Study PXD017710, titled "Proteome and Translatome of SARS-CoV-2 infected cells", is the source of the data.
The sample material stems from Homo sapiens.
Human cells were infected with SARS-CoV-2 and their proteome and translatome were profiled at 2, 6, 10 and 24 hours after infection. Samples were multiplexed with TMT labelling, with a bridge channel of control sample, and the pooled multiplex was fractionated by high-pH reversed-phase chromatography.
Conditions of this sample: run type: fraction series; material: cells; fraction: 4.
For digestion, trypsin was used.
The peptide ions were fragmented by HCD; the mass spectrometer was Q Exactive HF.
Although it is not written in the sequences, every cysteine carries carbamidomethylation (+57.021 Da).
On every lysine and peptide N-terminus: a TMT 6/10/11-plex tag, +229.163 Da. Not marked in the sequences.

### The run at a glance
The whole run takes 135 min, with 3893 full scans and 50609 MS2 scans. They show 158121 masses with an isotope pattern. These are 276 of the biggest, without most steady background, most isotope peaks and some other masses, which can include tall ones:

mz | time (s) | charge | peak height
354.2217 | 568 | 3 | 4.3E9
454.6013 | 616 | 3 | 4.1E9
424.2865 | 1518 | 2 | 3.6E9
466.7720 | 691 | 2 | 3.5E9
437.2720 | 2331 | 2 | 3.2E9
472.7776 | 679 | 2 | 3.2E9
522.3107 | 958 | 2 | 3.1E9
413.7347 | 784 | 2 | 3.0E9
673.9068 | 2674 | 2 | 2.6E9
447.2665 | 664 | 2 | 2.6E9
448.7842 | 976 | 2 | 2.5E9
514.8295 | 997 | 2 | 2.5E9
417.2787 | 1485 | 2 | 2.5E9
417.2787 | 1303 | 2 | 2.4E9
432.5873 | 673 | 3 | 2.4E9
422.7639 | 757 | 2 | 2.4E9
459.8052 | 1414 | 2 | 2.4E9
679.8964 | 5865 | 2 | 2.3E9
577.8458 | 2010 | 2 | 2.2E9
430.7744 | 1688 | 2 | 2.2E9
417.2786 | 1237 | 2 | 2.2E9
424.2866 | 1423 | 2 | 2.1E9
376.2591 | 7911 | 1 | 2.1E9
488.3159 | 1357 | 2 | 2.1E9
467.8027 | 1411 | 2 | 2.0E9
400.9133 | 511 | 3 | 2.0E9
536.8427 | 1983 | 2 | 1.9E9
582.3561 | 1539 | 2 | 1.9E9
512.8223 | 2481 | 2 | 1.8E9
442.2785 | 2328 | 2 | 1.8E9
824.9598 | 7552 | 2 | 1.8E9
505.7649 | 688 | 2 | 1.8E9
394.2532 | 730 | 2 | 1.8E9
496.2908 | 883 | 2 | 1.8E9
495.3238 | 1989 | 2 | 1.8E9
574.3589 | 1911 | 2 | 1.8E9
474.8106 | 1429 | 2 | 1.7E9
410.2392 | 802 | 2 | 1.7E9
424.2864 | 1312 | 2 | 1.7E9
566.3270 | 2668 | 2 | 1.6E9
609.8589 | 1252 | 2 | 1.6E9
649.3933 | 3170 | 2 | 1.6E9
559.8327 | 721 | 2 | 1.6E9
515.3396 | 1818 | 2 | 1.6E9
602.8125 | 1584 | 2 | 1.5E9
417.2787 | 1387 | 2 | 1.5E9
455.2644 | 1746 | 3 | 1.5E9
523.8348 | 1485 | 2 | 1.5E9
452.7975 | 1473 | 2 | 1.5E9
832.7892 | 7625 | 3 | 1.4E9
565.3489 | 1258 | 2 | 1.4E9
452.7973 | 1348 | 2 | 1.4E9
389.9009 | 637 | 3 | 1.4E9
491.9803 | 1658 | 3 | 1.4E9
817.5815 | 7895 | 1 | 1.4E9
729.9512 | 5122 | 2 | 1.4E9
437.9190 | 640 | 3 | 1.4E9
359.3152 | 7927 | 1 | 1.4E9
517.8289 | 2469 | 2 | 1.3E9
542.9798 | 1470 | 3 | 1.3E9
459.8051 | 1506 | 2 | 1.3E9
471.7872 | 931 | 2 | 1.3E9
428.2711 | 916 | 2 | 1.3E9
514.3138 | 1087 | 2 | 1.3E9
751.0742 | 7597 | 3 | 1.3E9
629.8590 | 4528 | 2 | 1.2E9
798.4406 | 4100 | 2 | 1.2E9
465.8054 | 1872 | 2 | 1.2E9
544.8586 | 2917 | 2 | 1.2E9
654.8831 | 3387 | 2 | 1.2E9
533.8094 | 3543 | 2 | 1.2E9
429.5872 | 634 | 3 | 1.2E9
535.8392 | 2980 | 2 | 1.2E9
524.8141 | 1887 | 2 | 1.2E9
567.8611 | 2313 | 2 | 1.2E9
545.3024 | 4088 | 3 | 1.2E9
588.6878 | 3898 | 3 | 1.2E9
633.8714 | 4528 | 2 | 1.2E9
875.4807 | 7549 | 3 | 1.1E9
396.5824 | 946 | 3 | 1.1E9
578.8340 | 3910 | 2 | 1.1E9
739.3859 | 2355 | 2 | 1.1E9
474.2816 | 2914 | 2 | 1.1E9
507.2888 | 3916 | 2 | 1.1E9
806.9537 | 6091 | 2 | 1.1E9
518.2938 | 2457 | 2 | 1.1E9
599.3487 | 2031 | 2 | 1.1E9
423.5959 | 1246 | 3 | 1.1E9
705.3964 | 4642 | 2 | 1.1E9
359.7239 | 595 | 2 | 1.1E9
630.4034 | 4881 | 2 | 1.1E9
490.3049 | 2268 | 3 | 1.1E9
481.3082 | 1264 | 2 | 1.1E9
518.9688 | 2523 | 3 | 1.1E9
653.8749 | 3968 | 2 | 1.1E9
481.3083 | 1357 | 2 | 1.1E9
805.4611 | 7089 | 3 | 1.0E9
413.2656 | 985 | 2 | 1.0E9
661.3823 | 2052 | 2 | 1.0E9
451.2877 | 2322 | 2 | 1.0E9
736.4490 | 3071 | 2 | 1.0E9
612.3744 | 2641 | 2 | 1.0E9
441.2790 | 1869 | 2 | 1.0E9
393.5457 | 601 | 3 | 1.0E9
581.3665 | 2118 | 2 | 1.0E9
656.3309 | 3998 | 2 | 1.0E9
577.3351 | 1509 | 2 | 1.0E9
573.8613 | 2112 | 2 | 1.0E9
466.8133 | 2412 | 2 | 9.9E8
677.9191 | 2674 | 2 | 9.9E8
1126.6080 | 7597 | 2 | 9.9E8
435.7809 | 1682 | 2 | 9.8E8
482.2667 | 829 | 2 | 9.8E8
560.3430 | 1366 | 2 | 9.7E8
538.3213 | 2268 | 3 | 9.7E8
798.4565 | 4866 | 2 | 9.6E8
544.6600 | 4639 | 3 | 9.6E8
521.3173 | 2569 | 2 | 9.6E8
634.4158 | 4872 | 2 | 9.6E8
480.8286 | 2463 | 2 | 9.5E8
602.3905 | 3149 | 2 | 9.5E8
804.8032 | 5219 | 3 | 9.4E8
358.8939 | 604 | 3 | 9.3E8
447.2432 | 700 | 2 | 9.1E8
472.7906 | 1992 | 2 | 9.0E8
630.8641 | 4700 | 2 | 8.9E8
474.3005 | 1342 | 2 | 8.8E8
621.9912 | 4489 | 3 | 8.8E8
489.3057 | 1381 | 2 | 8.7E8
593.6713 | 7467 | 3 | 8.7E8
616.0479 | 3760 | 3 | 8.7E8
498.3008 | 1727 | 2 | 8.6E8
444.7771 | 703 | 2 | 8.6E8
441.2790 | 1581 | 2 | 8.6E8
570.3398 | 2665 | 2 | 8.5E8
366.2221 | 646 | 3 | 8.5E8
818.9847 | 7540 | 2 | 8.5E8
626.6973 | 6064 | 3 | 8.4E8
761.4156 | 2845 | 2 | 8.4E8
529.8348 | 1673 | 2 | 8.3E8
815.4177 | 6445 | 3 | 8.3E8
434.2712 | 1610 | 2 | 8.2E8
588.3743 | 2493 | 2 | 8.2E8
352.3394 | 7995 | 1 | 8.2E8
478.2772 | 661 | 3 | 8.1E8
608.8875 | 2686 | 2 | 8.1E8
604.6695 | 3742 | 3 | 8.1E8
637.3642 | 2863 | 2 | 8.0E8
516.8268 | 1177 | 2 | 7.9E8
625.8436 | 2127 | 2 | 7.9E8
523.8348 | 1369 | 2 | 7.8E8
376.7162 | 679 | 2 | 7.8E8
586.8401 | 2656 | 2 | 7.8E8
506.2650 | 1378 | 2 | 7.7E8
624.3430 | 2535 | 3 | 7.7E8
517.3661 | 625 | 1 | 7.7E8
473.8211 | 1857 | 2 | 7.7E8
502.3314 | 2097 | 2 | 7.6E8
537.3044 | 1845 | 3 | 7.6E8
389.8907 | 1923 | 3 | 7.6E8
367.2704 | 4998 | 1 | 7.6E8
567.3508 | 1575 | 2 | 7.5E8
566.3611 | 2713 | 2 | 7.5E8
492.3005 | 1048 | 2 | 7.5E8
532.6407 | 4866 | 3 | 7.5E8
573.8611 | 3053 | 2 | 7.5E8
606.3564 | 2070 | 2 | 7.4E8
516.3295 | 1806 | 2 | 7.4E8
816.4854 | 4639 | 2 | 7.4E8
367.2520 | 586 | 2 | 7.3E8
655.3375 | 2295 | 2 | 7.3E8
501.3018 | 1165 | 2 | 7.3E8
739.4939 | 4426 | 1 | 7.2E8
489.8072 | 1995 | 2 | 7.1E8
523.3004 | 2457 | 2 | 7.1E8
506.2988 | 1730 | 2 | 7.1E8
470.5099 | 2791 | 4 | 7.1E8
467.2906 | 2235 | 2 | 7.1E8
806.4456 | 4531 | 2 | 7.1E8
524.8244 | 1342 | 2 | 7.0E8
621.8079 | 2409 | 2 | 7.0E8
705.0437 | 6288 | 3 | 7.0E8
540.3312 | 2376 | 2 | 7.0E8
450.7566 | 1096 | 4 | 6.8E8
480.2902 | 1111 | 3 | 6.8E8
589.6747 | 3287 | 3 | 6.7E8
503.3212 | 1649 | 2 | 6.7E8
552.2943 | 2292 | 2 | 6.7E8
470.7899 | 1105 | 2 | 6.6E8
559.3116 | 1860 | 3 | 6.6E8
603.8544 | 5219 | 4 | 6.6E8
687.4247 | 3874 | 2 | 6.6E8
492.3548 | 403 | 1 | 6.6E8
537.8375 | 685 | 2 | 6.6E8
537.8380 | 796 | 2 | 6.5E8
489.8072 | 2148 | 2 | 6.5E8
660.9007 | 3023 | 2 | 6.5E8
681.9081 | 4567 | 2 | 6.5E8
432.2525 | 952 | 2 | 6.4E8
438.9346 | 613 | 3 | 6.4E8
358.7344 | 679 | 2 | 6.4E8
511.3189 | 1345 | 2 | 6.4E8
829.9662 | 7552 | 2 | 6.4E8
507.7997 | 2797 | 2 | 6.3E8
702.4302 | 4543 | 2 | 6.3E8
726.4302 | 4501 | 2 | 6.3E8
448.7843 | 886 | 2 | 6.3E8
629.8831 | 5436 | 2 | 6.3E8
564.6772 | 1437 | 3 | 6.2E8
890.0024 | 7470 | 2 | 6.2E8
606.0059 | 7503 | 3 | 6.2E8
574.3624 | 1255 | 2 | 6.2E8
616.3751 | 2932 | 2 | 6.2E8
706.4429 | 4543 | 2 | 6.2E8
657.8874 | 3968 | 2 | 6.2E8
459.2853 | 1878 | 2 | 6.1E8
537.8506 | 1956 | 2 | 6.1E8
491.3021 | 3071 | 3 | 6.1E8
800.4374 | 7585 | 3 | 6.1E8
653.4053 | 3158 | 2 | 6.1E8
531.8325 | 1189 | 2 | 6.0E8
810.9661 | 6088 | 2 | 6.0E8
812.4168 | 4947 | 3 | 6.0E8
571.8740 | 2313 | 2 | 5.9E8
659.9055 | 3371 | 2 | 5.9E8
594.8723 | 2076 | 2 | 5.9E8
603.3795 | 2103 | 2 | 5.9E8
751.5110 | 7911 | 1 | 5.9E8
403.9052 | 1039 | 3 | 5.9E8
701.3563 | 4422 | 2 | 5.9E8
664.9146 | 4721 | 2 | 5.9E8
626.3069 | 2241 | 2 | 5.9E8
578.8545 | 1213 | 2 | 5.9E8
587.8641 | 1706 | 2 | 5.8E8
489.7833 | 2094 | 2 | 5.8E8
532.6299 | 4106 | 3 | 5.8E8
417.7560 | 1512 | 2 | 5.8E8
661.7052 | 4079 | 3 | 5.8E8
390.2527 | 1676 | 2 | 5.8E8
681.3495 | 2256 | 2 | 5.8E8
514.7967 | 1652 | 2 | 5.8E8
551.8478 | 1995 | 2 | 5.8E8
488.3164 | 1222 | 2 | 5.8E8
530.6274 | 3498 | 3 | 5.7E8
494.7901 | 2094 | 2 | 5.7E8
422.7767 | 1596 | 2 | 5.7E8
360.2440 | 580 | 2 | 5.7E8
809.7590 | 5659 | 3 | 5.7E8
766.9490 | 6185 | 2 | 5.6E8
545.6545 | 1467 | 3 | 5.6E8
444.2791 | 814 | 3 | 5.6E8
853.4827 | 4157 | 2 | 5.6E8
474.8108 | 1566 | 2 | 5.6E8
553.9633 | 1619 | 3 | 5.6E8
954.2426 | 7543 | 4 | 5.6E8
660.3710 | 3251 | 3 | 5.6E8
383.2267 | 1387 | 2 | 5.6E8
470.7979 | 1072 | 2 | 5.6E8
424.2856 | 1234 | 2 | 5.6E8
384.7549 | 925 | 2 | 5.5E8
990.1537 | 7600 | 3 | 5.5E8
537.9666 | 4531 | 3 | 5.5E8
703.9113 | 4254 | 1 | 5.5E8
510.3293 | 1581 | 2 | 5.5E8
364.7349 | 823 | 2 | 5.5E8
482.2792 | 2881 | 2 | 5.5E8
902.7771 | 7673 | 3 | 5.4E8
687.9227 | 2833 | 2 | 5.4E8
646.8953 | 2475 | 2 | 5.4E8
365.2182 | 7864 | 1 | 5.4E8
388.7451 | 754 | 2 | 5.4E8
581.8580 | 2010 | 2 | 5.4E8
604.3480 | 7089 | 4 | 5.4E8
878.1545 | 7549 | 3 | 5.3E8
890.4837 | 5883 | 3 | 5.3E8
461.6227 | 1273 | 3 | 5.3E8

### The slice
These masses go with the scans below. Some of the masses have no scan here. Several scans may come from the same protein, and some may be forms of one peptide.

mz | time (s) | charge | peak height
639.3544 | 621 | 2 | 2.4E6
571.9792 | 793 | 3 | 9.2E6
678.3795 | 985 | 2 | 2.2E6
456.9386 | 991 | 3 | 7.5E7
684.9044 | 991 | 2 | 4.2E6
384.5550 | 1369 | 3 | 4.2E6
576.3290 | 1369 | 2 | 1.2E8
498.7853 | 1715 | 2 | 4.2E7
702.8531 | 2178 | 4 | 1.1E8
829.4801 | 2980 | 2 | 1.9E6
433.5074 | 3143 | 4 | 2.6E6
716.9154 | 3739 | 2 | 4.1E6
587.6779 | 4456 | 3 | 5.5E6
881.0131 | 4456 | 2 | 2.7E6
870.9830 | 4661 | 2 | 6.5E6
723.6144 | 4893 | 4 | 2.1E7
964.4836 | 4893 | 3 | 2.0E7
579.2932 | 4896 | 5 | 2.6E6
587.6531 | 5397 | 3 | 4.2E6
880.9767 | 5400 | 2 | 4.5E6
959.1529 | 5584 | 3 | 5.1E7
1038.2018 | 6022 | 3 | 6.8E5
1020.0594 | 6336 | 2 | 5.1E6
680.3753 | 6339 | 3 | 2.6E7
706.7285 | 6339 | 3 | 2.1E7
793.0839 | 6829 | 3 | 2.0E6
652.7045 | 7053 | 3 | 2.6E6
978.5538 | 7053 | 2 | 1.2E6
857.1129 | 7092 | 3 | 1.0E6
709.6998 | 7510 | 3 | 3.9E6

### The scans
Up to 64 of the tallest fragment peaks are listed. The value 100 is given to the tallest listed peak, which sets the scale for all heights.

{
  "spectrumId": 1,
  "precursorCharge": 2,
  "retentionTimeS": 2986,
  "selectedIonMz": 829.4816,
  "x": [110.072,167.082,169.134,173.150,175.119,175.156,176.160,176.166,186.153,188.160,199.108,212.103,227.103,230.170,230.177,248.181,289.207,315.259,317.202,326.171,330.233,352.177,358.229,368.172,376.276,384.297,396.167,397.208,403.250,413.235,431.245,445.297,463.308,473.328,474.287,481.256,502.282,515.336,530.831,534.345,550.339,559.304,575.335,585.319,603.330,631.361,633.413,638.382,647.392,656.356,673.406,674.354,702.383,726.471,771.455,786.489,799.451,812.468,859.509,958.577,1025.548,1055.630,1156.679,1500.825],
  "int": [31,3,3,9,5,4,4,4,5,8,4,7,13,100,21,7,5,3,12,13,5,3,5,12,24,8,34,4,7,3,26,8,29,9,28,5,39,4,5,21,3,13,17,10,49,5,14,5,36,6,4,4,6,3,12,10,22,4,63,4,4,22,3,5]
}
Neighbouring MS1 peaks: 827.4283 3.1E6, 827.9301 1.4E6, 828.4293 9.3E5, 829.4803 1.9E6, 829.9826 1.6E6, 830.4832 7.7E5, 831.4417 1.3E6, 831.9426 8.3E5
Peak labels: 199.108 [internal TP] | 227.103 [internal PE] | 230.170 [intact tag] | 289.207 [a1] | 317.202 [b1] | 326.171 [internal VPE] | 376.276 [y1] | 397.208 [internal PEVA] | 403.250 [a2] | 413.235 [b2-H2O] | 431.245 [b2] | 445.297 [y2-H2O] | 463.308 [y2] | 474.287 [a3] | 502.282 [b3] | 534.345 [y3] | 575.335 [a4] | 585.319 [b4-H2O] | 603.330 [b4] | 633.413 [y4] | 771.455 [a6] | 799.451 [b6] | 859.509 [y6] | 958.577 [y7] | 1025.548 [b8] | 1055.630 [y8] | 1156.679 [y9]
Best match: SNATPVPEVASK (prob. 0.99)

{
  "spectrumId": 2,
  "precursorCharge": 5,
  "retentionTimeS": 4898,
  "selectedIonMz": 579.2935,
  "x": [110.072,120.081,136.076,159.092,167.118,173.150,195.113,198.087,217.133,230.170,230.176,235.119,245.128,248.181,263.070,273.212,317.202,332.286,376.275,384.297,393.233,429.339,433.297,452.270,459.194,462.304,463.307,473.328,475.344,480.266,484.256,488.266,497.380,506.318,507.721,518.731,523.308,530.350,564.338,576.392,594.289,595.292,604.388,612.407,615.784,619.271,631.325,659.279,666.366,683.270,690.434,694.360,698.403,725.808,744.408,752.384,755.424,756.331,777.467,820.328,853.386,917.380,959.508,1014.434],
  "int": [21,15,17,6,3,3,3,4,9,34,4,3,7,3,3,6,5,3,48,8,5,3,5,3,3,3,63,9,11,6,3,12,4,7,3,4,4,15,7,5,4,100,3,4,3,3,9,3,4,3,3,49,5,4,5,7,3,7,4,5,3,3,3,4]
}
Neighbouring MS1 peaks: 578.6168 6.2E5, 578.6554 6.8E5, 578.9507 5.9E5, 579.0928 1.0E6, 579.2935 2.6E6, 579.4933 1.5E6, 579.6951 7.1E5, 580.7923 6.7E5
Peak labels: 110.072 [immonium H] | 120.081 [immonium F] | 136.076 [immonium Y] | 167.118 [internal PP-CO] | 195.113 [internal PP] | 217.133 [internal PF-CO] | 230.170 [intact tag] | 235.119 [internal HP] | 245.128 [internal PF] | 317.202 [b1] | 376.275 [y1] | 452.270 [a2] | 463.307 [y2] | 480.266 [b2] | 576.392 [y3] | 595.292 [b3] | 666.366 [a4] | 683.270 [internal PPM[Oxidation]EPD] | 690.434 [y4] | 694.360 [b4] | 777.467 [y5]
Best match: SYDVPPPPM[Oxidation]EPDHPFYSNISK via the M+1 peak (prob. 0.85)

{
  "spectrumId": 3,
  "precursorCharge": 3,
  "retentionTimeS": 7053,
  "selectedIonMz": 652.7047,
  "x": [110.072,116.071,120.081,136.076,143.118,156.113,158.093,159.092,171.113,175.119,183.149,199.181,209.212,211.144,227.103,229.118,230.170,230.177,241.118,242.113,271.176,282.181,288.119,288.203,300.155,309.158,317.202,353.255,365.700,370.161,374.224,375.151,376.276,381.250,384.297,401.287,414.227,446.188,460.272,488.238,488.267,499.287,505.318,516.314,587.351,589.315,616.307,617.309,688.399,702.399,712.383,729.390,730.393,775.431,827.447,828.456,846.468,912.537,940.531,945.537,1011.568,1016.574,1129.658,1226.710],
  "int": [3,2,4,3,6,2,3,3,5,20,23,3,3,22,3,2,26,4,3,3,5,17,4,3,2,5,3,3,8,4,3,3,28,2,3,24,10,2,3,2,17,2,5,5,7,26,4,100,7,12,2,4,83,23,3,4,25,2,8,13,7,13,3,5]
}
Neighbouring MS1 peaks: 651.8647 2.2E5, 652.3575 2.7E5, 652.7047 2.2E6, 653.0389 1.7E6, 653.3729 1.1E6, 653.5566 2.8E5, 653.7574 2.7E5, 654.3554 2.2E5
Peak labels: 143.118 [internal AV-CO] | 158.093 [y1-NH3] | 171.113 [internal AV] | 175.119 [y1] | 183.149 [internal LP-CO] | 211.144 [internal LP] | 229.118 [internal DL] | 230.170 [intact tag] | 271.176 [y2-NH3] | 282.181 [internal PLA] | 288.119 [internal TAD] | 288.203 [y2] | 300.155 [internal ADL] | 317.202 [b1] | 374.224 [b2] | 375.151 [internal STAD] | 381.250 [internal PLAV] | 401.287 [y3] | 460.272 [a3] | 488.267 [b3] | 499.287 [y4-NH3] | 516.314 [y4] | 587.351 [y5] | 589.315 [a4] | 617.309 [b4] | 688.399 [y6] | 702.399 [a5] | 712.383 [b5-H2O] | 730.393 [b5] | 775.431 [y7] | 827.447 [b6] | 828.456 [y8-H2O] | 846.468 [y8] | 912.537 [a7] | 940.531 [b7] | 945.537 [y9] | 1011.568 [b8] | 1016.574 [y10] | 1129.658 [y11] | 1226.710 [y12]
Best match: SGNELPLAVASTADLIR (prob. 0.99)

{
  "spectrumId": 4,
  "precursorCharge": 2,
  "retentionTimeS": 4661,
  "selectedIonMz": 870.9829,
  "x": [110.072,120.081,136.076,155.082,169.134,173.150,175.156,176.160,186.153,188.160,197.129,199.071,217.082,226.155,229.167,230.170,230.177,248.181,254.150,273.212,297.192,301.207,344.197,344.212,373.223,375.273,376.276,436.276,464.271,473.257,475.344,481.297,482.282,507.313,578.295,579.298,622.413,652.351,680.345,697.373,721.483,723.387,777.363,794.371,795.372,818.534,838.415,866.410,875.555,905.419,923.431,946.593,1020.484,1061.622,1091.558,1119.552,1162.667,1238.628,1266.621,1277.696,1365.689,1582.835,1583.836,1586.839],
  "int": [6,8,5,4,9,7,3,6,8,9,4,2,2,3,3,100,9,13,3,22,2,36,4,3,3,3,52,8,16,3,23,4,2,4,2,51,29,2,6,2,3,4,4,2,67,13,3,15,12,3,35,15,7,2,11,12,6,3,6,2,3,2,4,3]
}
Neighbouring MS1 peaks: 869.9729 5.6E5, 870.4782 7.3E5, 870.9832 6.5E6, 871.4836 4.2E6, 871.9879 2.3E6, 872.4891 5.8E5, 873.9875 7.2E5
Peak labels: 120.081 [immonium F] | 136.076 [immonium Y] | 155.082 [internal GP] | 169.134 [internal PV-CO] | 197.129 [internal PV] | 199.071 [internal DT-H2O] | 217.082 [internal DT] | 230.170 [intact tag] | 254.150 [internal GPV] | 273.212 [a1] | 301.207 [b1] | 344.197 [internal PVF] | 376.276 [y1] | 436.276 [a2] | 464.271 [b2] | 475.344 [y2] | 579.298 [b3] | 622.413 [y3] | 652.351 [a4] | 680.345 [b4] | 721.483 [y4] | 777.363 [b5-H2O] | 795.372 [b5] | 818.534 [y5] | 838.415 [a6] | 866.410 [b6] | 875.555 [y6] | 905.419 [b7-H2O] | 923.431 [b7] | 946.593 [y7] | 1020.484 [b8] | 1061.622 [y8] | 1091.558 [a9] | 1119.552 [b9] | 1162.667 [y9] | 1238.628 [a10] | 1266.621 [b10] | 1277.696 [y10] | 1365.689 [b11]
Best match: AYDTDAGPVFVK (prob. 0.99)

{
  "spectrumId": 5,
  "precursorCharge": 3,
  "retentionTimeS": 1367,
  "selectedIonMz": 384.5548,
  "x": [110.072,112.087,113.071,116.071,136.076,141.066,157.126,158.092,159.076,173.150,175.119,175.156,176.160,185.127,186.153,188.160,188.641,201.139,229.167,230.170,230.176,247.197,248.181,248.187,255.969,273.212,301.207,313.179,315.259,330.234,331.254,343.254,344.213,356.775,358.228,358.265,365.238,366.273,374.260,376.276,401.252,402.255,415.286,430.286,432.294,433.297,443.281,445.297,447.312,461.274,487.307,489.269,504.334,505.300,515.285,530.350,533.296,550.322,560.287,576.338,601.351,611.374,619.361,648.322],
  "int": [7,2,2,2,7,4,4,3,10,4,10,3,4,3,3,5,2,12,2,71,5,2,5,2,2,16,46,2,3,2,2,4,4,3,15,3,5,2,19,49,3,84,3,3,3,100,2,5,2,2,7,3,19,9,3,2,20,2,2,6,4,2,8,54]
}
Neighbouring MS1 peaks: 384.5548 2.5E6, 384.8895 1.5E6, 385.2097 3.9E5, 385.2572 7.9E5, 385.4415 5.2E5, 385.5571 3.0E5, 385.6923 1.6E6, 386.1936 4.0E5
Peak labels: 188.641 [y1++] | 230.170 [intact tag] | 273.212 [a1] | 301.207 [b1] | 358.265 [y1-H2O] | 374.260 [a2] | 376.276 [y1] | 402.255 [b2] | 415.286 [y2-H2O] | 433.297 [y2] | 487.307 [y3-NH3] | 504.334 [y3] | 505.300 [a3] | 515.285 [b3-H2O] | 533.296 [b3] | 601.351 [y4-H2O] | 619.361 [y4] | 648.322 [b4]
Best match: ATMDAGK (prob. 0.99)

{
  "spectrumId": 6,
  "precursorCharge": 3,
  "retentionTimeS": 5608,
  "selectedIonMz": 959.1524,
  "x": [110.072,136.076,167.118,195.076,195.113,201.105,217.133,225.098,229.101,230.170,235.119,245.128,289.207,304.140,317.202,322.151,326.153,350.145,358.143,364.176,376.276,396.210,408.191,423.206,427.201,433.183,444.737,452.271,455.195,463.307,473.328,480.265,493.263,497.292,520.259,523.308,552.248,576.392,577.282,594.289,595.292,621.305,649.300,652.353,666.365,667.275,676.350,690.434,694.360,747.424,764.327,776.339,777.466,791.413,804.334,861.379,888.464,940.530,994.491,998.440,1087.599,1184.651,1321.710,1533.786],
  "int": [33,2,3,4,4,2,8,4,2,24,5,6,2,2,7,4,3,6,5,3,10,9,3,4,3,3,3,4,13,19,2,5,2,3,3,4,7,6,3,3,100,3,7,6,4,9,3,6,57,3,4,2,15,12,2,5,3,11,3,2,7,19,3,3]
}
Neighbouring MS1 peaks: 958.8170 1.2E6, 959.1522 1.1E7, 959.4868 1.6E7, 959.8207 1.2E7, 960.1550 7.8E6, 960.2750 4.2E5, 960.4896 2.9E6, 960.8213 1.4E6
Peak labels: 110.072 [immonium H] | 136.076 [immonium Y] | 167.118 [internal PP-CO] | 195.113 [internal PP] | 201.105 [internal PM-CO] | 217.133 [internal PF-CO] | 229.101 [internal PM] | 230.170 [intact tag] | 235.119 [internal HP] | 245.128 [internal PF] | 289.207 [a1] | 317.202 [b1] | 326.153 [internal PPM] | 350.145 [internal PDH] | 358.143 [internal PME] | 376.276 [y1] | 408.191 [internal PFY] | 423.206 [internal PPPM] | 452.271 [a2] | 455.195 [internal PPME] | 463.307 [y2] | 480.265 [b2] | 520.259 [internal PPPPM] | 552.248 [internal PPPME] | 576.392 [y3] | 577.282 [b3-H2O] | 595.292 [b3] | 649.300 [internal PPPPME] | 652.353 [y9-H2O++] | 666.365 [a4] | 667.275 [internal PPMEPD] | 676.350 [b4-H2O] | 690.434 [y4] | 694.360 [b4] | 777.466 [y5] | 791.413 [b5] | 888.464 [b6] | 940.530 [y6] | 994.491 [y15++] | 1087.599 [y7] | 1184.651 [y8] | 1321.710 [y9] | 1533.786 [y11]
Best match: SYDVPPPPMEPDHPFYSNISK (prob. 0.99)

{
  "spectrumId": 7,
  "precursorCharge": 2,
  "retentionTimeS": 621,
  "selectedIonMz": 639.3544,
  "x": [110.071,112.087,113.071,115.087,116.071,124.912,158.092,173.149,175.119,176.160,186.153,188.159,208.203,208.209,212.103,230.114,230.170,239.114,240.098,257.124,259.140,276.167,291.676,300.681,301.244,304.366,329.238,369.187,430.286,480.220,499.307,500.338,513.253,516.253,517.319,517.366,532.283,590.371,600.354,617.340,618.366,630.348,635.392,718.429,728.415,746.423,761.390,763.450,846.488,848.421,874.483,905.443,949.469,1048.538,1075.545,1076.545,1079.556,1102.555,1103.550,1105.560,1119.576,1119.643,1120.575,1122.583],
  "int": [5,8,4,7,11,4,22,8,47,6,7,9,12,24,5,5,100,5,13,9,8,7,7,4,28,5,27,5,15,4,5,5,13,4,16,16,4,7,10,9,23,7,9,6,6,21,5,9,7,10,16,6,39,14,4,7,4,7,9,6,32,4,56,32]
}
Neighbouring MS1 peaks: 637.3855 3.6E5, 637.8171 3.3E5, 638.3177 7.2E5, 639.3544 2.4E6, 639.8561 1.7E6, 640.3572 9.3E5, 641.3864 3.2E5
Peak labels: 112.087 [immonium R-NH3] | 158.092 [y1-NH3] | 175.119 [y1] | 230.170 [intact tag] | 259.140 [y2-NH3] | 276.167 [y2] | 301.244 [a1] | 329.238 [b1] | 430.286 [b2] | 499.307 [b3-H2O] | 517.319 [b3] | 532.283 [y4] | 590.371 [a4] | 600.354 [b4-H2O] | 618.366 [b4] | 630.348 [parent-H2O++] | 718.429 [a5] | 728.415 [b5-H2O] | 746.423 [b5] | 761.390 [y6] | 846.488 [a6] | 848.421 [y7] | 874.483 [b6] | 949.469 [y8]
Best match: VTSTQQQTR (prob. 0.99)

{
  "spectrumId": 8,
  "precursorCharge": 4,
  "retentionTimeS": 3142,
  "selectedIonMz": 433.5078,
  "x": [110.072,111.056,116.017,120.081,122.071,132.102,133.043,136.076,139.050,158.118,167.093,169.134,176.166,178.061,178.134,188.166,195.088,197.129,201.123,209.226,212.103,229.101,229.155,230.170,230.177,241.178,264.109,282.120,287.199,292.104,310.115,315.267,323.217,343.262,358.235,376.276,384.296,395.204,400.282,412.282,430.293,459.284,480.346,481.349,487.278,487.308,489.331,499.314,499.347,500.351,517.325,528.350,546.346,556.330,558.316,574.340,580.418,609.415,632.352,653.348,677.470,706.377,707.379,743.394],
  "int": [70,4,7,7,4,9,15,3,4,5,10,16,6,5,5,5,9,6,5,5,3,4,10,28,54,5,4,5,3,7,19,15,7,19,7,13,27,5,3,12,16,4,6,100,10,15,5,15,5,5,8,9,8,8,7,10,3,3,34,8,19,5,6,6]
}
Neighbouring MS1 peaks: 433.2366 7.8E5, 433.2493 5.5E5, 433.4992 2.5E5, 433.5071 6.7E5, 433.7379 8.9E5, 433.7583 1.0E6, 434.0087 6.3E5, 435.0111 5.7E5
Peak labels: -
Best match: no peptide assigned

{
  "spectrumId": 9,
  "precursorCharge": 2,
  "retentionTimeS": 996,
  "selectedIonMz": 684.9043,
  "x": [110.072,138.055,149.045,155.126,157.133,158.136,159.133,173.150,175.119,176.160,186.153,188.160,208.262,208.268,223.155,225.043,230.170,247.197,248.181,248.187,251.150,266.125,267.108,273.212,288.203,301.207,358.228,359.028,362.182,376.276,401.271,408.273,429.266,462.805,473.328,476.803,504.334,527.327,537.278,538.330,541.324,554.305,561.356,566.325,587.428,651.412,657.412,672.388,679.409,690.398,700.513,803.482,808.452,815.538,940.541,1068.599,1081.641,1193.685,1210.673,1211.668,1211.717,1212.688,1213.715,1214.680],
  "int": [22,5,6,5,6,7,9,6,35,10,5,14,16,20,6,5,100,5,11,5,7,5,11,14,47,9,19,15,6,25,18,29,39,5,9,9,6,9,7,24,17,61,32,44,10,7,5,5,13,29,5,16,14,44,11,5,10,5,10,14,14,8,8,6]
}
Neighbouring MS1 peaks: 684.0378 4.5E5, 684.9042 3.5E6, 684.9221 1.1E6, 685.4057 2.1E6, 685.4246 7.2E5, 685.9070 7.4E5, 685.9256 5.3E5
Peak labels: 110.072 [immonium H] | 230.170 [intact tag] | 266.125 [internal GAH] | 273.212 [a1] | 301.207 [b1] | 358.228 [b2] | 376.276 [y1] | 401.271 [a3] | 429.266 [b3] | 504.334 [y3] | 538.330 [a4] | 561.356 [y4] | 566.325 [b4] | 651.412 [a5] | 679.409 [b5] | 690.398 [y5] | 803.482 [y6] | 808.452 [b6] | 940.541 [y7] | 1068.599 [y9]
Best match: AGAHLQ[Deamidated]GGAK (prob. 0.99)

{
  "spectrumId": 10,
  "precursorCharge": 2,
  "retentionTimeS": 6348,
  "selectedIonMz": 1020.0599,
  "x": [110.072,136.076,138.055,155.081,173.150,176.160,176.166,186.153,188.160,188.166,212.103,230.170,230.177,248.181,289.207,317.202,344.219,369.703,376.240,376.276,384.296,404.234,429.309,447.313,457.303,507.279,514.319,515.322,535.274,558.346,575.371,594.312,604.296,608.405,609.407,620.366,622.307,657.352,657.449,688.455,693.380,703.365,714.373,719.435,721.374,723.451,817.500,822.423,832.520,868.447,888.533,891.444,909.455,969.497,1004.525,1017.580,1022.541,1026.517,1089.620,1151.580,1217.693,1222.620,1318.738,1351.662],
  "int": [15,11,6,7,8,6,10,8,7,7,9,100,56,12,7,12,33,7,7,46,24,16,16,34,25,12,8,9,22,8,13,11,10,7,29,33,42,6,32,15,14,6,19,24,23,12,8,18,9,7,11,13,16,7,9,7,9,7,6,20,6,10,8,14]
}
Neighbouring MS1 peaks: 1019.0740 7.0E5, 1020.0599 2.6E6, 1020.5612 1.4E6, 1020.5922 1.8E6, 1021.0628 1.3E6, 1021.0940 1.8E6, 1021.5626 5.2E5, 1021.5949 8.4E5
Peak labels: 230.170 [intact tag] | 289.207 [a1] | 317.202 [b1] | 376.240 [a2] | 376.276 [y1] | 404.234 [b2] | 447.313 [y2] | 507.279 [a3] | 535.274 [b3] | 558.346 [y3-NH3] | 575.371 [y3] | 594.312 [a4] | 604.296 [b4-H2O] | 622.307 [b4] | 688.455 [y4] | 693.380 [a5] | 703.365 [b5-H2O] | 721.374 [b5] | 817.500 [y5] | 822.423 [b6] | 888.533 [y6] | 891.444 [b7-H2O] | 909.455 [b7] | 1004.525 [b8-H2O] | 1017.580 [y7] | 1022.541 [b8] | 1151.580 [b9] | 1217.693 [y9] | 1222.620 [b10] | 1318.738 [y10] | 1351.662 [b11]
Best match: SSMSVTSLEAELQAK (prob. 0.99)

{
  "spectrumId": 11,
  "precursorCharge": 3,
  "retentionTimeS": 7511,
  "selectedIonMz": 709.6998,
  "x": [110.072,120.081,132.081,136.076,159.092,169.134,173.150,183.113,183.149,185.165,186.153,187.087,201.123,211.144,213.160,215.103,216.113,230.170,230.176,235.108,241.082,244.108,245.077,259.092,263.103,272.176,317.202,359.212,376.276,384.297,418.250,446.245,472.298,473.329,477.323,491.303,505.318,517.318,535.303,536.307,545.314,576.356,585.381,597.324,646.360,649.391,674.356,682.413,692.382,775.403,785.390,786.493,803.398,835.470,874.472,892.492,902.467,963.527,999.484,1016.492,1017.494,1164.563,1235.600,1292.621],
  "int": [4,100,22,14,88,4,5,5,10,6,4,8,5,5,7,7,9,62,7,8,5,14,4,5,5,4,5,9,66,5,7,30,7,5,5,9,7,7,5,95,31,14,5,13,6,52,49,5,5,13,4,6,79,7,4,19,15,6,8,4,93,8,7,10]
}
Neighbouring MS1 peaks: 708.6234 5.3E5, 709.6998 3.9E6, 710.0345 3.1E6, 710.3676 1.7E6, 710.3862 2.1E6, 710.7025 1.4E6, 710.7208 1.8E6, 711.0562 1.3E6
Peak labels: 120.081 [immonium F] | 159.092 [immonium W] | 215.103 [internal VD] | 216.113 [internal GW-CO] | 230.170 [intact tag] | 235.108 [internal DF-CO] | 241.082 [internal EE-H2O] | 244.108 [internal GW] | 259.092 [internal EE] | 263.103 [internal DF] | 317.202 [b1] | 376.276 [y1] | 418.250 [a2] | 446.245 [b2] | 517.318 [a3] | 536.307 [y2] | 545.314 [b3] | 646.360 [a4] | 649.391 [y3] | 674.356 [b4] | 775.403 [a5] | 785.390 [b5-H2O] | 803.398 [b5] | 835.470 [y4] | 874.472 [a6] | 892.492 [y5] | 902.467 [b6] | 963.527 [y6] | 999.484 [b7-H2O] | 1017.494 [b7] | 1164.563 [b8] | 1235.600 [b9] | 1292.621 [b10]
Best match: SEVEEVDFAGWLCK (prob. 0.99)

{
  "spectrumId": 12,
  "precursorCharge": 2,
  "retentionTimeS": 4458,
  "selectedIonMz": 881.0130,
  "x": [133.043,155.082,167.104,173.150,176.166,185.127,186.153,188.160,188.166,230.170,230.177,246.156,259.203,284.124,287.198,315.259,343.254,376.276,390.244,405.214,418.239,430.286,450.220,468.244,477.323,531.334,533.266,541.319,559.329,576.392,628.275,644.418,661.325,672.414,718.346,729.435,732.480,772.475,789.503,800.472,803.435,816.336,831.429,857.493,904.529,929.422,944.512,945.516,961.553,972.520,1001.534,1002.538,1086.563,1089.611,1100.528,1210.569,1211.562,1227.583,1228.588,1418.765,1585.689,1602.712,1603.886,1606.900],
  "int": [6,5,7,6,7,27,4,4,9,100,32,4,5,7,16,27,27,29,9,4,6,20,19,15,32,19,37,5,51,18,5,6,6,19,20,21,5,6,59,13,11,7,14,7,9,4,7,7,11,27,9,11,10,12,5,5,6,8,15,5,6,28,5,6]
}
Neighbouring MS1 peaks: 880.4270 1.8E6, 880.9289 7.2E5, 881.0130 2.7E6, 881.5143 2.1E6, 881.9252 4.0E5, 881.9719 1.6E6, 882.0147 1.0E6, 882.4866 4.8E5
Peak labels: 230.170 [intact tag] | 315.259 [a1] | 343.254 [b1] | 376.276 [y1] | 430.286 [b2] | 477.323 [y2] | 531.334 [a3] | 541.319 [b3-H2O] | 559.329 [b3] | 576.392 [y3] | 644.418 [a4] | 672.414 [b4] | 729.435 [b5] | 732.480 [y5] | 772.475 [y6-NH3] | 789.503 [y6] | 800.472 [b6] | 857.493 [b7] | 904.529 [y7] | 961.553 [y8] | 972.520 [b8] | 1086.563 [b10] | 1089.611 [y10] | 1418.765 [y13]
Best match: ISELGAGN[Deamidated]GGVVTK (prob. 0.99)

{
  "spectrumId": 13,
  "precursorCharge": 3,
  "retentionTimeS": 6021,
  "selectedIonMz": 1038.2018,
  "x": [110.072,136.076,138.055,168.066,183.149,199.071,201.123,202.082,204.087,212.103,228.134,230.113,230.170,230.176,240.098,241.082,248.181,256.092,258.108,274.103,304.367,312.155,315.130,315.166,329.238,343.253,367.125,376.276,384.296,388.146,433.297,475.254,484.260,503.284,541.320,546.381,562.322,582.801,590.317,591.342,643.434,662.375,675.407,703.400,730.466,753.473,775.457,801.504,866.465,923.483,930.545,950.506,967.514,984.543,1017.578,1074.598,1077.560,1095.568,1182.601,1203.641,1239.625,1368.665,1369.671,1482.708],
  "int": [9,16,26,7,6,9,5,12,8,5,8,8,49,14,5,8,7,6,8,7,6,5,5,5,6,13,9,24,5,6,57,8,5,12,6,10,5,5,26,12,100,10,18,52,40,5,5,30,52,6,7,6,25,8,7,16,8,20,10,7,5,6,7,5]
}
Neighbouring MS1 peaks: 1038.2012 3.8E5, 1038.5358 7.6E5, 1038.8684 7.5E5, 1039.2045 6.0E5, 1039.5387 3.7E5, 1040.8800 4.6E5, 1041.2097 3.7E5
Peak labels: 136.076 [immonium Y] | 201.123 [internal SI] | 202.082 [internal NS] | 212.103 [internal TQ-H2O] | 228.134 [internal VQ] | 230.113 [internal TQ] | 230.170 [intact tag] | 240.098 [internal QE-H2O] | 256.092 [internal SGE-H2O] | 258.108 [internal QE] | 274.103 [internal SGE] | 315.130 [internal QEG] | 315.166 [internal NSL] | 343.253 [b1] | 376.276 [y1] | 388.146 [internal SGEN] | 433.297 [y2] | 503.284 [b2] | 546.381 [y3] | 562.322 [a3] | 590.317 [b3] | 643.434 [y4] | 675.407 [a4] | 703.400 [b4] | 730.466 [y5] | 801.504 [y6] | 866.465 [b5] | 930.545 [y7] | 967.514 [b6] | 1017.578 [y8] | 1074.598 [y9] | 1077.560 [b7-H2O] | 1095.568 [b7] | 1182.601 [b8] | 1203.641 [y10] | 1239.625 [b9] | 1368.665 [b10] | 1369.671 [b10 13C] | 1482.708 [b11]
Best match: ICSIYTQSGENSLVQEGSEASPIGK (prob. 0.99)

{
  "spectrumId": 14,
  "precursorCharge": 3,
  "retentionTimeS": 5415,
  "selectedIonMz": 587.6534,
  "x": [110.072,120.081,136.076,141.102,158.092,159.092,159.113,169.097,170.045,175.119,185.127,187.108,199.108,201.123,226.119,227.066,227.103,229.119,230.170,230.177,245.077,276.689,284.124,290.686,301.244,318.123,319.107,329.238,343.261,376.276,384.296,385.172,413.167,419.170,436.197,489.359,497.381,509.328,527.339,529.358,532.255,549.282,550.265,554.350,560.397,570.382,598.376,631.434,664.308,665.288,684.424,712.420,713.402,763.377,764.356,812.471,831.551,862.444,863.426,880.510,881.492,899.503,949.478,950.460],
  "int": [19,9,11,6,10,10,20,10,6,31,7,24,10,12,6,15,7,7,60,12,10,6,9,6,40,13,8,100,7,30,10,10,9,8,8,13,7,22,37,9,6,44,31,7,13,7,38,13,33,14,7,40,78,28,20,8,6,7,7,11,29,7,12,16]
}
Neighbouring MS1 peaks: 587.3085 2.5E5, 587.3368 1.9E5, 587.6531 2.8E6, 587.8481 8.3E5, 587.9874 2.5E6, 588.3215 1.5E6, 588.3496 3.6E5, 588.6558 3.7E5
Peak labels: 158.092 [y1-NH3] | 159.113 [internal VS-CO] | 169.097 [internal VS-H2O] | 175.119 [y1] | 187.108 [internal VS] | 199.108 [internal PT] | 201.123 [internal DL-CO] | 229.119 [internal DL] | 230.170 [intact tag] | 301.244 [a1] | 318.123 [y2-NH3] | 329.238 [b1] | 385.172 [internal PTAN[Deamidated]] | 419.170 [y3-NH3] | 436.197 [y3] | 509.328 [b3-H2O] | 527.339 [b3] | 532.255 [y4-NH3] | 549.282 [y4] | 570.382 [a4] | 598.376 [b4] | 664.308 [y5] | 713.402 [b5] | 763.377 [y6] | 812.471 [b6] | 862.444 [y7] | 881.492 [b7-H2O] | 899.503 [b7] | 949.478 [y8]
Best match: VPTAN[Deamidated]VSVVDLTCR (prob. 0.95)

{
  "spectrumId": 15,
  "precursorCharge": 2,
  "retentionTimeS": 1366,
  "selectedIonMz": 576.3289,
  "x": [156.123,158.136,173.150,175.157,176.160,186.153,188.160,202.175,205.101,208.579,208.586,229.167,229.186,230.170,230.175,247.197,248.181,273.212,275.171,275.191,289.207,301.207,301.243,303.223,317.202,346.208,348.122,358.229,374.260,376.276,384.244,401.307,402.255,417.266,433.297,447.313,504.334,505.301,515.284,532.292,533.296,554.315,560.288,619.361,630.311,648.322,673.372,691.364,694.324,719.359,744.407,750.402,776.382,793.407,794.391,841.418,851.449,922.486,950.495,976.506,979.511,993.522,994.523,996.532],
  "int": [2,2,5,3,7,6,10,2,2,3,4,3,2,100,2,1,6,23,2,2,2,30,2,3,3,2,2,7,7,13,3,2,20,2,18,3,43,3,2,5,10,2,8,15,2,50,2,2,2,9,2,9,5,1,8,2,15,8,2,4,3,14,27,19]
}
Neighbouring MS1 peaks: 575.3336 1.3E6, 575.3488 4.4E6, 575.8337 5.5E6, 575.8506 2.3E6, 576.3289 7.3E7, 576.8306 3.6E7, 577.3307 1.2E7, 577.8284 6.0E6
Same neutral mass as scan 5, in a different charge state and at about the same time. Recurring here: scan 5's b1, b2, b3, b4, y1, y2, y3 and y4.
Peak labels: 230.170 [intact tag] | 273.212 [a1] | 301.207 [b1] | 348.122 [internal TMD] | 374.260 [a2] | 376.276 [y1] | 384.244 [b2-H2O] | 402.255 [b2] | 433.297 [y2] | 504.334 [y3] | 505.301 [a3] | 515.284 [b3-H2O] | 533.296 [b3] | 619.361 [y4] | 630.311 [b4-H2O] | 648.322 [b4] | 691.364 [a5] | 719.359 [b5] | 750.402 [y5] | 776.382 [b6] | 851.449 [y6]
Best match: ATMDAGK (prob. 0.99)

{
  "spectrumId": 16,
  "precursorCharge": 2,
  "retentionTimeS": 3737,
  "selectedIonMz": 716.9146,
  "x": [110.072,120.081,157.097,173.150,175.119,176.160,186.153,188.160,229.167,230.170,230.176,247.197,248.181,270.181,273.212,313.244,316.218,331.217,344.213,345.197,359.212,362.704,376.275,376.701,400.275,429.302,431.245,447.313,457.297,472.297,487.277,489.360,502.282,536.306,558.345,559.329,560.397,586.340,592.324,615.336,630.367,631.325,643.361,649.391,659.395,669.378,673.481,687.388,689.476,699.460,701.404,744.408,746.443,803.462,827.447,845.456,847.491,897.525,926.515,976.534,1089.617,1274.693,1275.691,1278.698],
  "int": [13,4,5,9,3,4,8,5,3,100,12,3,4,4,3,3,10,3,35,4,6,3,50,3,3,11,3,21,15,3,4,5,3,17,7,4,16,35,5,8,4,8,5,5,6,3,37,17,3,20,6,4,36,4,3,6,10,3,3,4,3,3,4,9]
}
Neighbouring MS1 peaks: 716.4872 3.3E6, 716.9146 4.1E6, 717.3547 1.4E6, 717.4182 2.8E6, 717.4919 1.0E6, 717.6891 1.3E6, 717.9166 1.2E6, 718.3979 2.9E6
Peak labels: 230.170 [intact tag] | 316.218 [a1] | 344.213 [b1] | 376.275 [y1] | 429.302 [a2] | 457.297 [b2] | 536.306 [y2] | 558.345 [a3] | 586.340 [b3] | 649.391 [y3] | 659.395 [a4] | 669.378 [b4-H2O] | 687.388 [b4] | 746.443 [y4] | 847.491 [y5] | 897.525 [b6] | 976.534 [y6] | 1089.617 [y7]
Best match: NLETPLCK (prob. 0.99)

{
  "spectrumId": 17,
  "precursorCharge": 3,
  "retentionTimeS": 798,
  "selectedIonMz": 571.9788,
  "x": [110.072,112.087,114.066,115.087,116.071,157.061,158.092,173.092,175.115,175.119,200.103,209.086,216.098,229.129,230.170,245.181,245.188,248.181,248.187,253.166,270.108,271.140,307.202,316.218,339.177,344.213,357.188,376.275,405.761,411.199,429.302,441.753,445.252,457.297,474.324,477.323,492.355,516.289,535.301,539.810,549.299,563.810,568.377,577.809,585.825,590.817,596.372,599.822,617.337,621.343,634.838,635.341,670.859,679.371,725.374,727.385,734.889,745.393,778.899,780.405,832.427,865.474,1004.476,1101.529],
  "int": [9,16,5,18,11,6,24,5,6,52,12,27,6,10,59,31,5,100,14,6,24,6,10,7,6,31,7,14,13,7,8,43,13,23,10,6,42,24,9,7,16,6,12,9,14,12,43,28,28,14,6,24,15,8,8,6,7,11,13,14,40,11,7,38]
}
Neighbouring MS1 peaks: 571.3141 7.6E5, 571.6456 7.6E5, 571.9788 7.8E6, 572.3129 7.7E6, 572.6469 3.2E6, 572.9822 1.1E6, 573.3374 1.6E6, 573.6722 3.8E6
Peak labels: 112.087 [immonium R-NH3] | 158.092 [y1-NH3] | 173.092 [internal TA] | 175.119 [y1] | 200.103 [internal AQ] | 216.098 [internal SQ] | 229.129 [y2-NH3] | 230.170 [intact tag] | 270.108 [internal PGD] | 271.140 [internal AAQ] | 307.202 [b3++] | 316.218 [a1] | 344.213 [b1] | 357.188 [y3-NH3] | 429.302 [a2] | 441.753 [b6++] | 445.252 [y4] | 457.297 [b2] | 516.289 [y5] | 549.299 [b8++] | 590.817 [b9-H2O++] | 596.372 [b3-NH3] | 599.822 [b9++] | 617.337 [y6] | 635.341 [b10++] | 670.859 [b11++] | 727.385 [y7-H2O] | 734.889 [b12++] | 745.393 [y7] | 832.427 [y8] | 865.474 [b6-NH3] | 1004.476 [y10] | 1101.529 [y11]
Best match: NLRPGDSQTAAQAR (prob. 0.99)

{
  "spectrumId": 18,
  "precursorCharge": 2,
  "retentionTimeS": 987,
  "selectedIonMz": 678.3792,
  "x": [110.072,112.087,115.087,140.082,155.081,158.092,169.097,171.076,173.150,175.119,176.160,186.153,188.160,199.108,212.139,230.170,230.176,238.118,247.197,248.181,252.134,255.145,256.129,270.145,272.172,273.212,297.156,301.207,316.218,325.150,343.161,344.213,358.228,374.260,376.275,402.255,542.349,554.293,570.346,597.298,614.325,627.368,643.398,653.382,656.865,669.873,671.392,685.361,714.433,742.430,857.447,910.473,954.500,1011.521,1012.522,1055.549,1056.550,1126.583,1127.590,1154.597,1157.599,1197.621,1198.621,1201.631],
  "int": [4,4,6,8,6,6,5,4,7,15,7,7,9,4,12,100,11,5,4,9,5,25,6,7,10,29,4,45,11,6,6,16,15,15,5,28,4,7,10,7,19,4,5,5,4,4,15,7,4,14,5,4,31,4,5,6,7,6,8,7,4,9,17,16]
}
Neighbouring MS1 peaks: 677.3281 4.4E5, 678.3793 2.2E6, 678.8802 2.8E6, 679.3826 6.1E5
Peak labels: 112.087 [immonium R-NH3] | 155.081 [internal PG] | 158.092 [y1-NH3] | 169.097 [internal PA] | 175.119 [y1] | 199.108 [internal TP] | 230.170 [intact tag] | 238.118 [internal PGT-H2O] | 252.134 [internal TPA-H2O] | 255.145 [y2-NH3] | 256.129 [internal PGT] | 270.145 [internal TPA] | 272.172 [y2] | 273.212 [a1] | 301.207 [b1] | 343.161 [internal PGTS] | 374.260 [a2] | 402.255 [b2] | 542.349 [a4] | 570.346 [b4] | 597.298 [y6-NH3] | 614.325 [y6] | 643.398 [a5] | 653.382 [b5-H2O] | 671.392 [b5] | 685.361 [y7] | 714.433 [a6] | 742.430 [b6] | 857.447 [y9] | 954.500 [y10] | 1055.549 [y11] | 1056.550 [y11 13C]
Best match: ATPATAPGTSPR (prob. 0.99)

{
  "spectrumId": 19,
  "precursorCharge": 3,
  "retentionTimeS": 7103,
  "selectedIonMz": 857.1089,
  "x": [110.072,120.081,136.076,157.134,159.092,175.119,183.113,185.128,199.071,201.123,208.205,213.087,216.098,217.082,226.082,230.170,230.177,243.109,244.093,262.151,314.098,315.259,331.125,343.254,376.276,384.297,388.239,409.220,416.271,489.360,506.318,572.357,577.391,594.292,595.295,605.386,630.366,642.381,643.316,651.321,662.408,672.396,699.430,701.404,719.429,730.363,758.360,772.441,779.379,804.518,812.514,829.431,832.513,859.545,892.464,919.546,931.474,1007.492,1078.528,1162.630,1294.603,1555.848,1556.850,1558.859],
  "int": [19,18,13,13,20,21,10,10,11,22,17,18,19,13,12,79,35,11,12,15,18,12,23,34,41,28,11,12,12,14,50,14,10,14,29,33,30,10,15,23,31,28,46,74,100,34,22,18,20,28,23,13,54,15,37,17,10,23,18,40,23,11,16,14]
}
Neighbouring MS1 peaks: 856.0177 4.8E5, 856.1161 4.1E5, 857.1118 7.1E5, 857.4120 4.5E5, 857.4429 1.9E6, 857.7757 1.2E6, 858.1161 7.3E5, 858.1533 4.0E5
Peak labels: 120.081 [immonium F] | 136.076 [immonium Y] | 175.119 [y1] | 183.113 [internal LS-H2O] | 199.071 [internal SE-H2O] | 201.123 [internal LS] | 216.098 [internal SQ] | 217.082 [internal SE] | 230.170 [intact tag] | 243.109 [internal QN] | 244.093 [internal QD] | 262.151 [y2] | 315.259 [a1] | 331.125 [internal SQD] | 343.254 [b1] | 409.220 [y3] | 506.318 [b2] | 577.391 [a3] | 605.386 [b3] | 651.321 [y5] | 662.408 [b4] | 719.429 [b5] | 779.379 [y6] | 804.518 [a6] | 832.513 [b6] | 892.464 [y7] | 919.546 [b7] | 1007.492 [y8] | 1078.528 [y9] | 1162.630 [b9] | 1294.603 [y11]
Best match: LYVGGLSQDISEADLQNQFSR (prob. 0.99)

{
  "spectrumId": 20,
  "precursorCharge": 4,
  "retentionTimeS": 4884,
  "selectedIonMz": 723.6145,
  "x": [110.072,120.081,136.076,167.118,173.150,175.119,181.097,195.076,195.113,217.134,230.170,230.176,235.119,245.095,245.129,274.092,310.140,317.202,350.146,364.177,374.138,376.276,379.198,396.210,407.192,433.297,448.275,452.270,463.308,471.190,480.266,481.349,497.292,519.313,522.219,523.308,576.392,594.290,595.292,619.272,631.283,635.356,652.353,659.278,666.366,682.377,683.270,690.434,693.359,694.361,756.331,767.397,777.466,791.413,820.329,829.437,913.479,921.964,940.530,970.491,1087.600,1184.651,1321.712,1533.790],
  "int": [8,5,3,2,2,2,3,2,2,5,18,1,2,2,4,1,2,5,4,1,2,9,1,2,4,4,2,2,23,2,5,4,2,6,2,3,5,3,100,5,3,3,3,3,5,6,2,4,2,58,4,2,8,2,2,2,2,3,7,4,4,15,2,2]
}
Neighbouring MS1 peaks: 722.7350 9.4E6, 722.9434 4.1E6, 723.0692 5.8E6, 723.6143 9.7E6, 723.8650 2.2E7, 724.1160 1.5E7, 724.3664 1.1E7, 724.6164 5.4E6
Against scan 6, this peptide measures about 15.99 Da heavier. Recurring here: that scan's y3, y4, y5, y6, y7, y8, y9 and y11.
Peak labels: 110.072 [immonium H] | 120.081 [immonium F] | 136.076 [immonium Y] | 167.118 [internal PP-CO] | 195.113 [internal PP] | 217.134 [internal PF-CO] | 230.170 [intact tag] | 235.119 [internal HP] | 245.095 [internal PM[Oxidation]] | 245.129 [internal PF] | 317.202 [b1] | 350.146 [internal PDH] | 374.138 [internal PM[Oxidation]E] | 376.276 [y1] | 452.270 [a2] | 463.308 [y2] | 471.190 [internal PPM[Oxidation]E] | 480.266 [b2] | 576.392 [y3] | 595.292 [b3] | 652.353 [y9-H2O++] | 666.366 [a4] | 683.270 [internal PPM[Oxidation]EPD] | 690.434 [y4] | 694.361 [b4] | 767.397 [y11++] | 777.466 [y5] | 791.413 [b5] | 940.530 [y6] | 1087.600 [y7] | 1184.651 [y8] | 1321.712 [y9] | 1533.790 [y11]
Best match: SYDVPPPPM[Oxidation]EPDHPFYSNISK (prob. 0.99)

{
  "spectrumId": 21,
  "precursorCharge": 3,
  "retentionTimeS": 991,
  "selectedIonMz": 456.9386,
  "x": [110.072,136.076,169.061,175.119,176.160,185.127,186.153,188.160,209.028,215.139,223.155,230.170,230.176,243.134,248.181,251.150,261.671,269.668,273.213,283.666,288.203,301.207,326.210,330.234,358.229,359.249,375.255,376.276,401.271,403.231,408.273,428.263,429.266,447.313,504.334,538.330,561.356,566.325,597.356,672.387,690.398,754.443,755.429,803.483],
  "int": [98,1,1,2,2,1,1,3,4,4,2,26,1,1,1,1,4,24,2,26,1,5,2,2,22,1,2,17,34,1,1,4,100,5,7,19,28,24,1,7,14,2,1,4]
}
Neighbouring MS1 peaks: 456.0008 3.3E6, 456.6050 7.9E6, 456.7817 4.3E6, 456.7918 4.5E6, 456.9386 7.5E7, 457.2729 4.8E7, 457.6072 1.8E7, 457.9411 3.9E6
Same neutral mass as scan 9, in a different charge state and at about the same time. Recurring here: scan 9's b2, b3, b4, y1, y3, y4, y5 and y6.
Peak labels: 110.072 [immonium H] | 215.139 [internal LQ[Deamidated]-CO] | 223.155 [internal HL-CO] | 230.170 [intact tag] | 243.134 [internal LQ[Deamidated]] | 251.150 [internal HL] | 273.213 [a1] | 283.666 [b4++] | 301.207 [b1] | 330.234 [a2] | 358.229 [b2] | 359.249 [y1-NH3] | 376.276 [y1] | 401.271 [a3] | 429.266 [b3] | 447.313 [y2] | 504.334 [y3] | 538.330 [a4] | 561.356 [y4] | 566.325 [b4] | 690.398 [y5] | 803.483 [y6]
Best match: AGAHLQ[Deamidated]GGAK (prob. 0.99)

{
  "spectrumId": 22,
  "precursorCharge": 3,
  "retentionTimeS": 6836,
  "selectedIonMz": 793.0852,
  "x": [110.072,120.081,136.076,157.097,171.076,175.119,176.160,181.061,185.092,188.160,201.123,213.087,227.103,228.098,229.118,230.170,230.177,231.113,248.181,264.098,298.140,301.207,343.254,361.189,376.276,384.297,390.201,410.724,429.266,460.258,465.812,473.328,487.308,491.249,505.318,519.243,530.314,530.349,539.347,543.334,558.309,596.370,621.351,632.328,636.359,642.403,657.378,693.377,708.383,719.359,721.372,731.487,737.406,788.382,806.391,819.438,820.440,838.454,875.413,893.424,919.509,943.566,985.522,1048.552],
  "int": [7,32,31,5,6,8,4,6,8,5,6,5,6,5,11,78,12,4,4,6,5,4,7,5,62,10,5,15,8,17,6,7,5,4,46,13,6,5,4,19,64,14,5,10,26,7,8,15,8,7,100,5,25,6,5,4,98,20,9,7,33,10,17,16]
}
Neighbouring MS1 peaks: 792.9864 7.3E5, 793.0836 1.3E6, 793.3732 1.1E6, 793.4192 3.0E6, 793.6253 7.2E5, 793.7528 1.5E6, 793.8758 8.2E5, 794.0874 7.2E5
Peak labels: 120.081 [immonium F] | 136.076 [immonium Y] | 157.097 [internal GV] | 201.123 [internal VE-CO] | 229.118 [internal VE] | 230.170 [intact tag] | 301.207 [b1] | 376.276 [y1] | 410.724 [y5-H2O++] | 429.266 [b3] | 487.308 [y2-H2O] | 491.249 [internal EYVV] | 505.318 [y2] | 530.314 [a4] | 558.309 [b4] | 636.359 [y3] | 693.377 [a5] | 721.372 [b5] | 737.406 [y4] | 820.440 [b6] | 838.454 [y5] | 919.509 [b7] | 985.522 [y6] | 1048.552 [b8]
Best match: AGAEYVVESTGVFTTMEK (prob. 0.99)

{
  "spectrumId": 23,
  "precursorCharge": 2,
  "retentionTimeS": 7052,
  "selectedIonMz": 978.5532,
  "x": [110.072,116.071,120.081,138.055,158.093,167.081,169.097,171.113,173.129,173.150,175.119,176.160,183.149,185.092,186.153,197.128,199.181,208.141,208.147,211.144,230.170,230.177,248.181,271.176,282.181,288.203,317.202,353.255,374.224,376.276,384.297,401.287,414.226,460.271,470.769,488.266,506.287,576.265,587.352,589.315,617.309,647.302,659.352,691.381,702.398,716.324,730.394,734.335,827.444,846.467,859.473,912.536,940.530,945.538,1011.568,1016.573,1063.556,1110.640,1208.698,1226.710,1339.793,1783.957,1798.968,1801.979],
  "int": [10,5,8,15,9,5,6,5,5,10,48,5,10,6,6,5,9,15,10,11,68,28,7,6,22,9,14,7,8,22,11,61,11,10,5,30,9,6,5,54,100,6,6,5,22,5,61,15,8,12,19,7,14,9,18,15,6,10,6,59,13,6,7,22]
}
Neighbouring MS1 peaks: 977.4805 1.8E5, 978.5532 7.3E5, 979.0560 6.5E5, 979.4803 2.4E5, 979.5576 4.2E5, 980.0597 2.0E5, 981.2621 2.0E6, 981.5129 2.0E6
Same neutral mass as scan 3, at another charge and at about the same time. Recurring here: that scan's y1, y2, y3, y5, y8, y9, y10 and y12.
Peak labels: 158.093 [y1-NH3] | 171.113 [internal AV] | 175.119 [y1] | 183.149 [internal LP-CO] | 211.144 [internal LP] | 230.170 [intact tag] | 271.176 [y2-NH3] | 282.181 [internal PLA] | 288.203 [y2] | 317.202 [b1] | 374.224 [b2] | 401.287 [y3] | 460.271 [a3] | 488.266 [b3] | 587.352 [y5] | 589.315 [a4] | 617.309 [b4] | 702.398 [a5] | 730.394 [b5] | 827.444 [b6] | 846.467 [y8] | 912.536 [a7] | 940.530 [b7] | 945.538 [y9] | 1011.568 [b8] | 1016.573 [y10] | 1110.640 [b9] | 1208.698 [y12-H2O] | 1226.710 [y12] | 1339.793 [y13]
Best match: SGNELPLAVASTADLIR (prob. 0.99)

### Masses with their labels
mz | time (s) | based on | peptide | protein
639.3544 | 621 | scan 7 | VTSTQQQTR | PXN
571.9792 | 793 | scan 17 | NLRPGDSQTAAQAR | IRGQ
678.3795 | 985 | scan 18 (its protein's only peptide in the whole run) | ATPATAPGTSPR | AGAP3 (rests on one peptide)
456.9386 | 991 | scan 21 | AGAHLQ[Deamidated]GGAK | GAPDH
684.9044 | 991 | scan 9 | AGAHLQ[Deamidated]GGAK | GAPDH
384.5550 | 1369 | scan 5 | ATMDAGK | AK2
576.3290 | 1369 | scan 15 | ATMDAGK | AK2
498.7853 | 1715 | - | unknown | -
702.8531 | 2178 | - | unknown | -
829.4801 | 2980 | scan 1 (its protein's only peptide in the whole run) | SNATPVPEVASK | PPP1R9A (rests on one peptide)
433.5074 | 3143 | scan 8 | unknown | -
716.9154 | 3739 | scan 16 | NLETPLCK | AK2
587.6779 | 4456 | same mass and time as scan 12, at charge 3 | ISELGAGN[Deamidated]GGVVTK | MAP2K2
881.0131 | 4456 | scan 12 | ISELGAGN[Deamidated]GGVVTK | MAP2K2
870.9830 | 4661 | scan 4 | AYDTDAGPVFVK | FN3K
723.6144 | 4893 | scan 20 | SYDVPPPPM[Oxidation]EPDHPFYSNISK | PGAM1 (or a close relative)
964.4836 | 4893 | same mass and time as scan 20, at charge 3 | SYDVPPPPM[Oxidation]EPDHPFYSNISK | PGAM1 (or a close relative)
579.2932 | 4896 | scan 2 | SYDVPPPPM[Oxidation]EPDHPFYSNISK via the M+1 peak | PGAM1 (or a close relative)
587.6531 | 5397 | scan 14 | VPTAN[Deamidated]VSVVDLTCR | GAPDH
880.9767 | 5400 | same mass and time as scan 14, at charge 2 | VPTAN[Deamidated]VSVVDLTCR | GAPDH
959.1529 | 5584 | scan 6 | SYDVPPPPMEPDHPFYSNISK | PGAM1 (or a close relative)
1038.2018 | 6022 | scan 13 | ICSIYTQSGENSLVQEGSEASPIGK | LAS1L
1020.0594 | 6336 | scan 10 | SSMSVTSLEAELQAK | SFXN1
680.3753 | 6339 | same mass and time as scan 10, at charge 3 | SSMSVTSLEAELQAK | SFXN1
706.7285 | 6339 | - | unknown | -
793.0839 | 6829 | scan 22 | AGAEYVVESTGVFTTMEK | GAPDH
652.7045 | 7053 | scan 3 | SGNELPLAVASTADLIR | LAS1L
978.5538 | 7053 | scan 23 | SGNELPLAVASTADLIR | LAS1L
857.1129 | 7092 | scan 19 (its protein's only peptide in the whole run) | LYVGGLSQDISEADLQNQFSR | NOL8 (rests on one peptide)
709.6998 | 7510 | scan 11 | SEVEEVDFAGWLCK | MAP2K2

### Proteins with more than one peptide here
- Scans 3, 13 and 23: 2 peptides of Ribosomal biogenesis protein LAS1L (LAS1L, Q9Y4W2). These scans cover residues 80-96 and 503-527 of its 734 residues.
- Scans 5, 15 and 16: 2 peptides of Adenylate kinase 2, mitochondrial (AK2, P54819). These scans cover residues 66-72 and 86-93 of its 239 residues.
- Scans 9, 14, 21 and 22: 3 peptides of Glyceraldehyde-3-phosphate dehydrogenase (GAPDH, P04406). These scans cover residues 90-117 and 235-248 of its 335 residues.
- Scans 11 and 12: 2 peptides of Dual specificity mitogen-activated protein kinase kinase 2 (MAP2K2, P36507). These scans cover residues 75-88 and 372-385 of its 400 residues.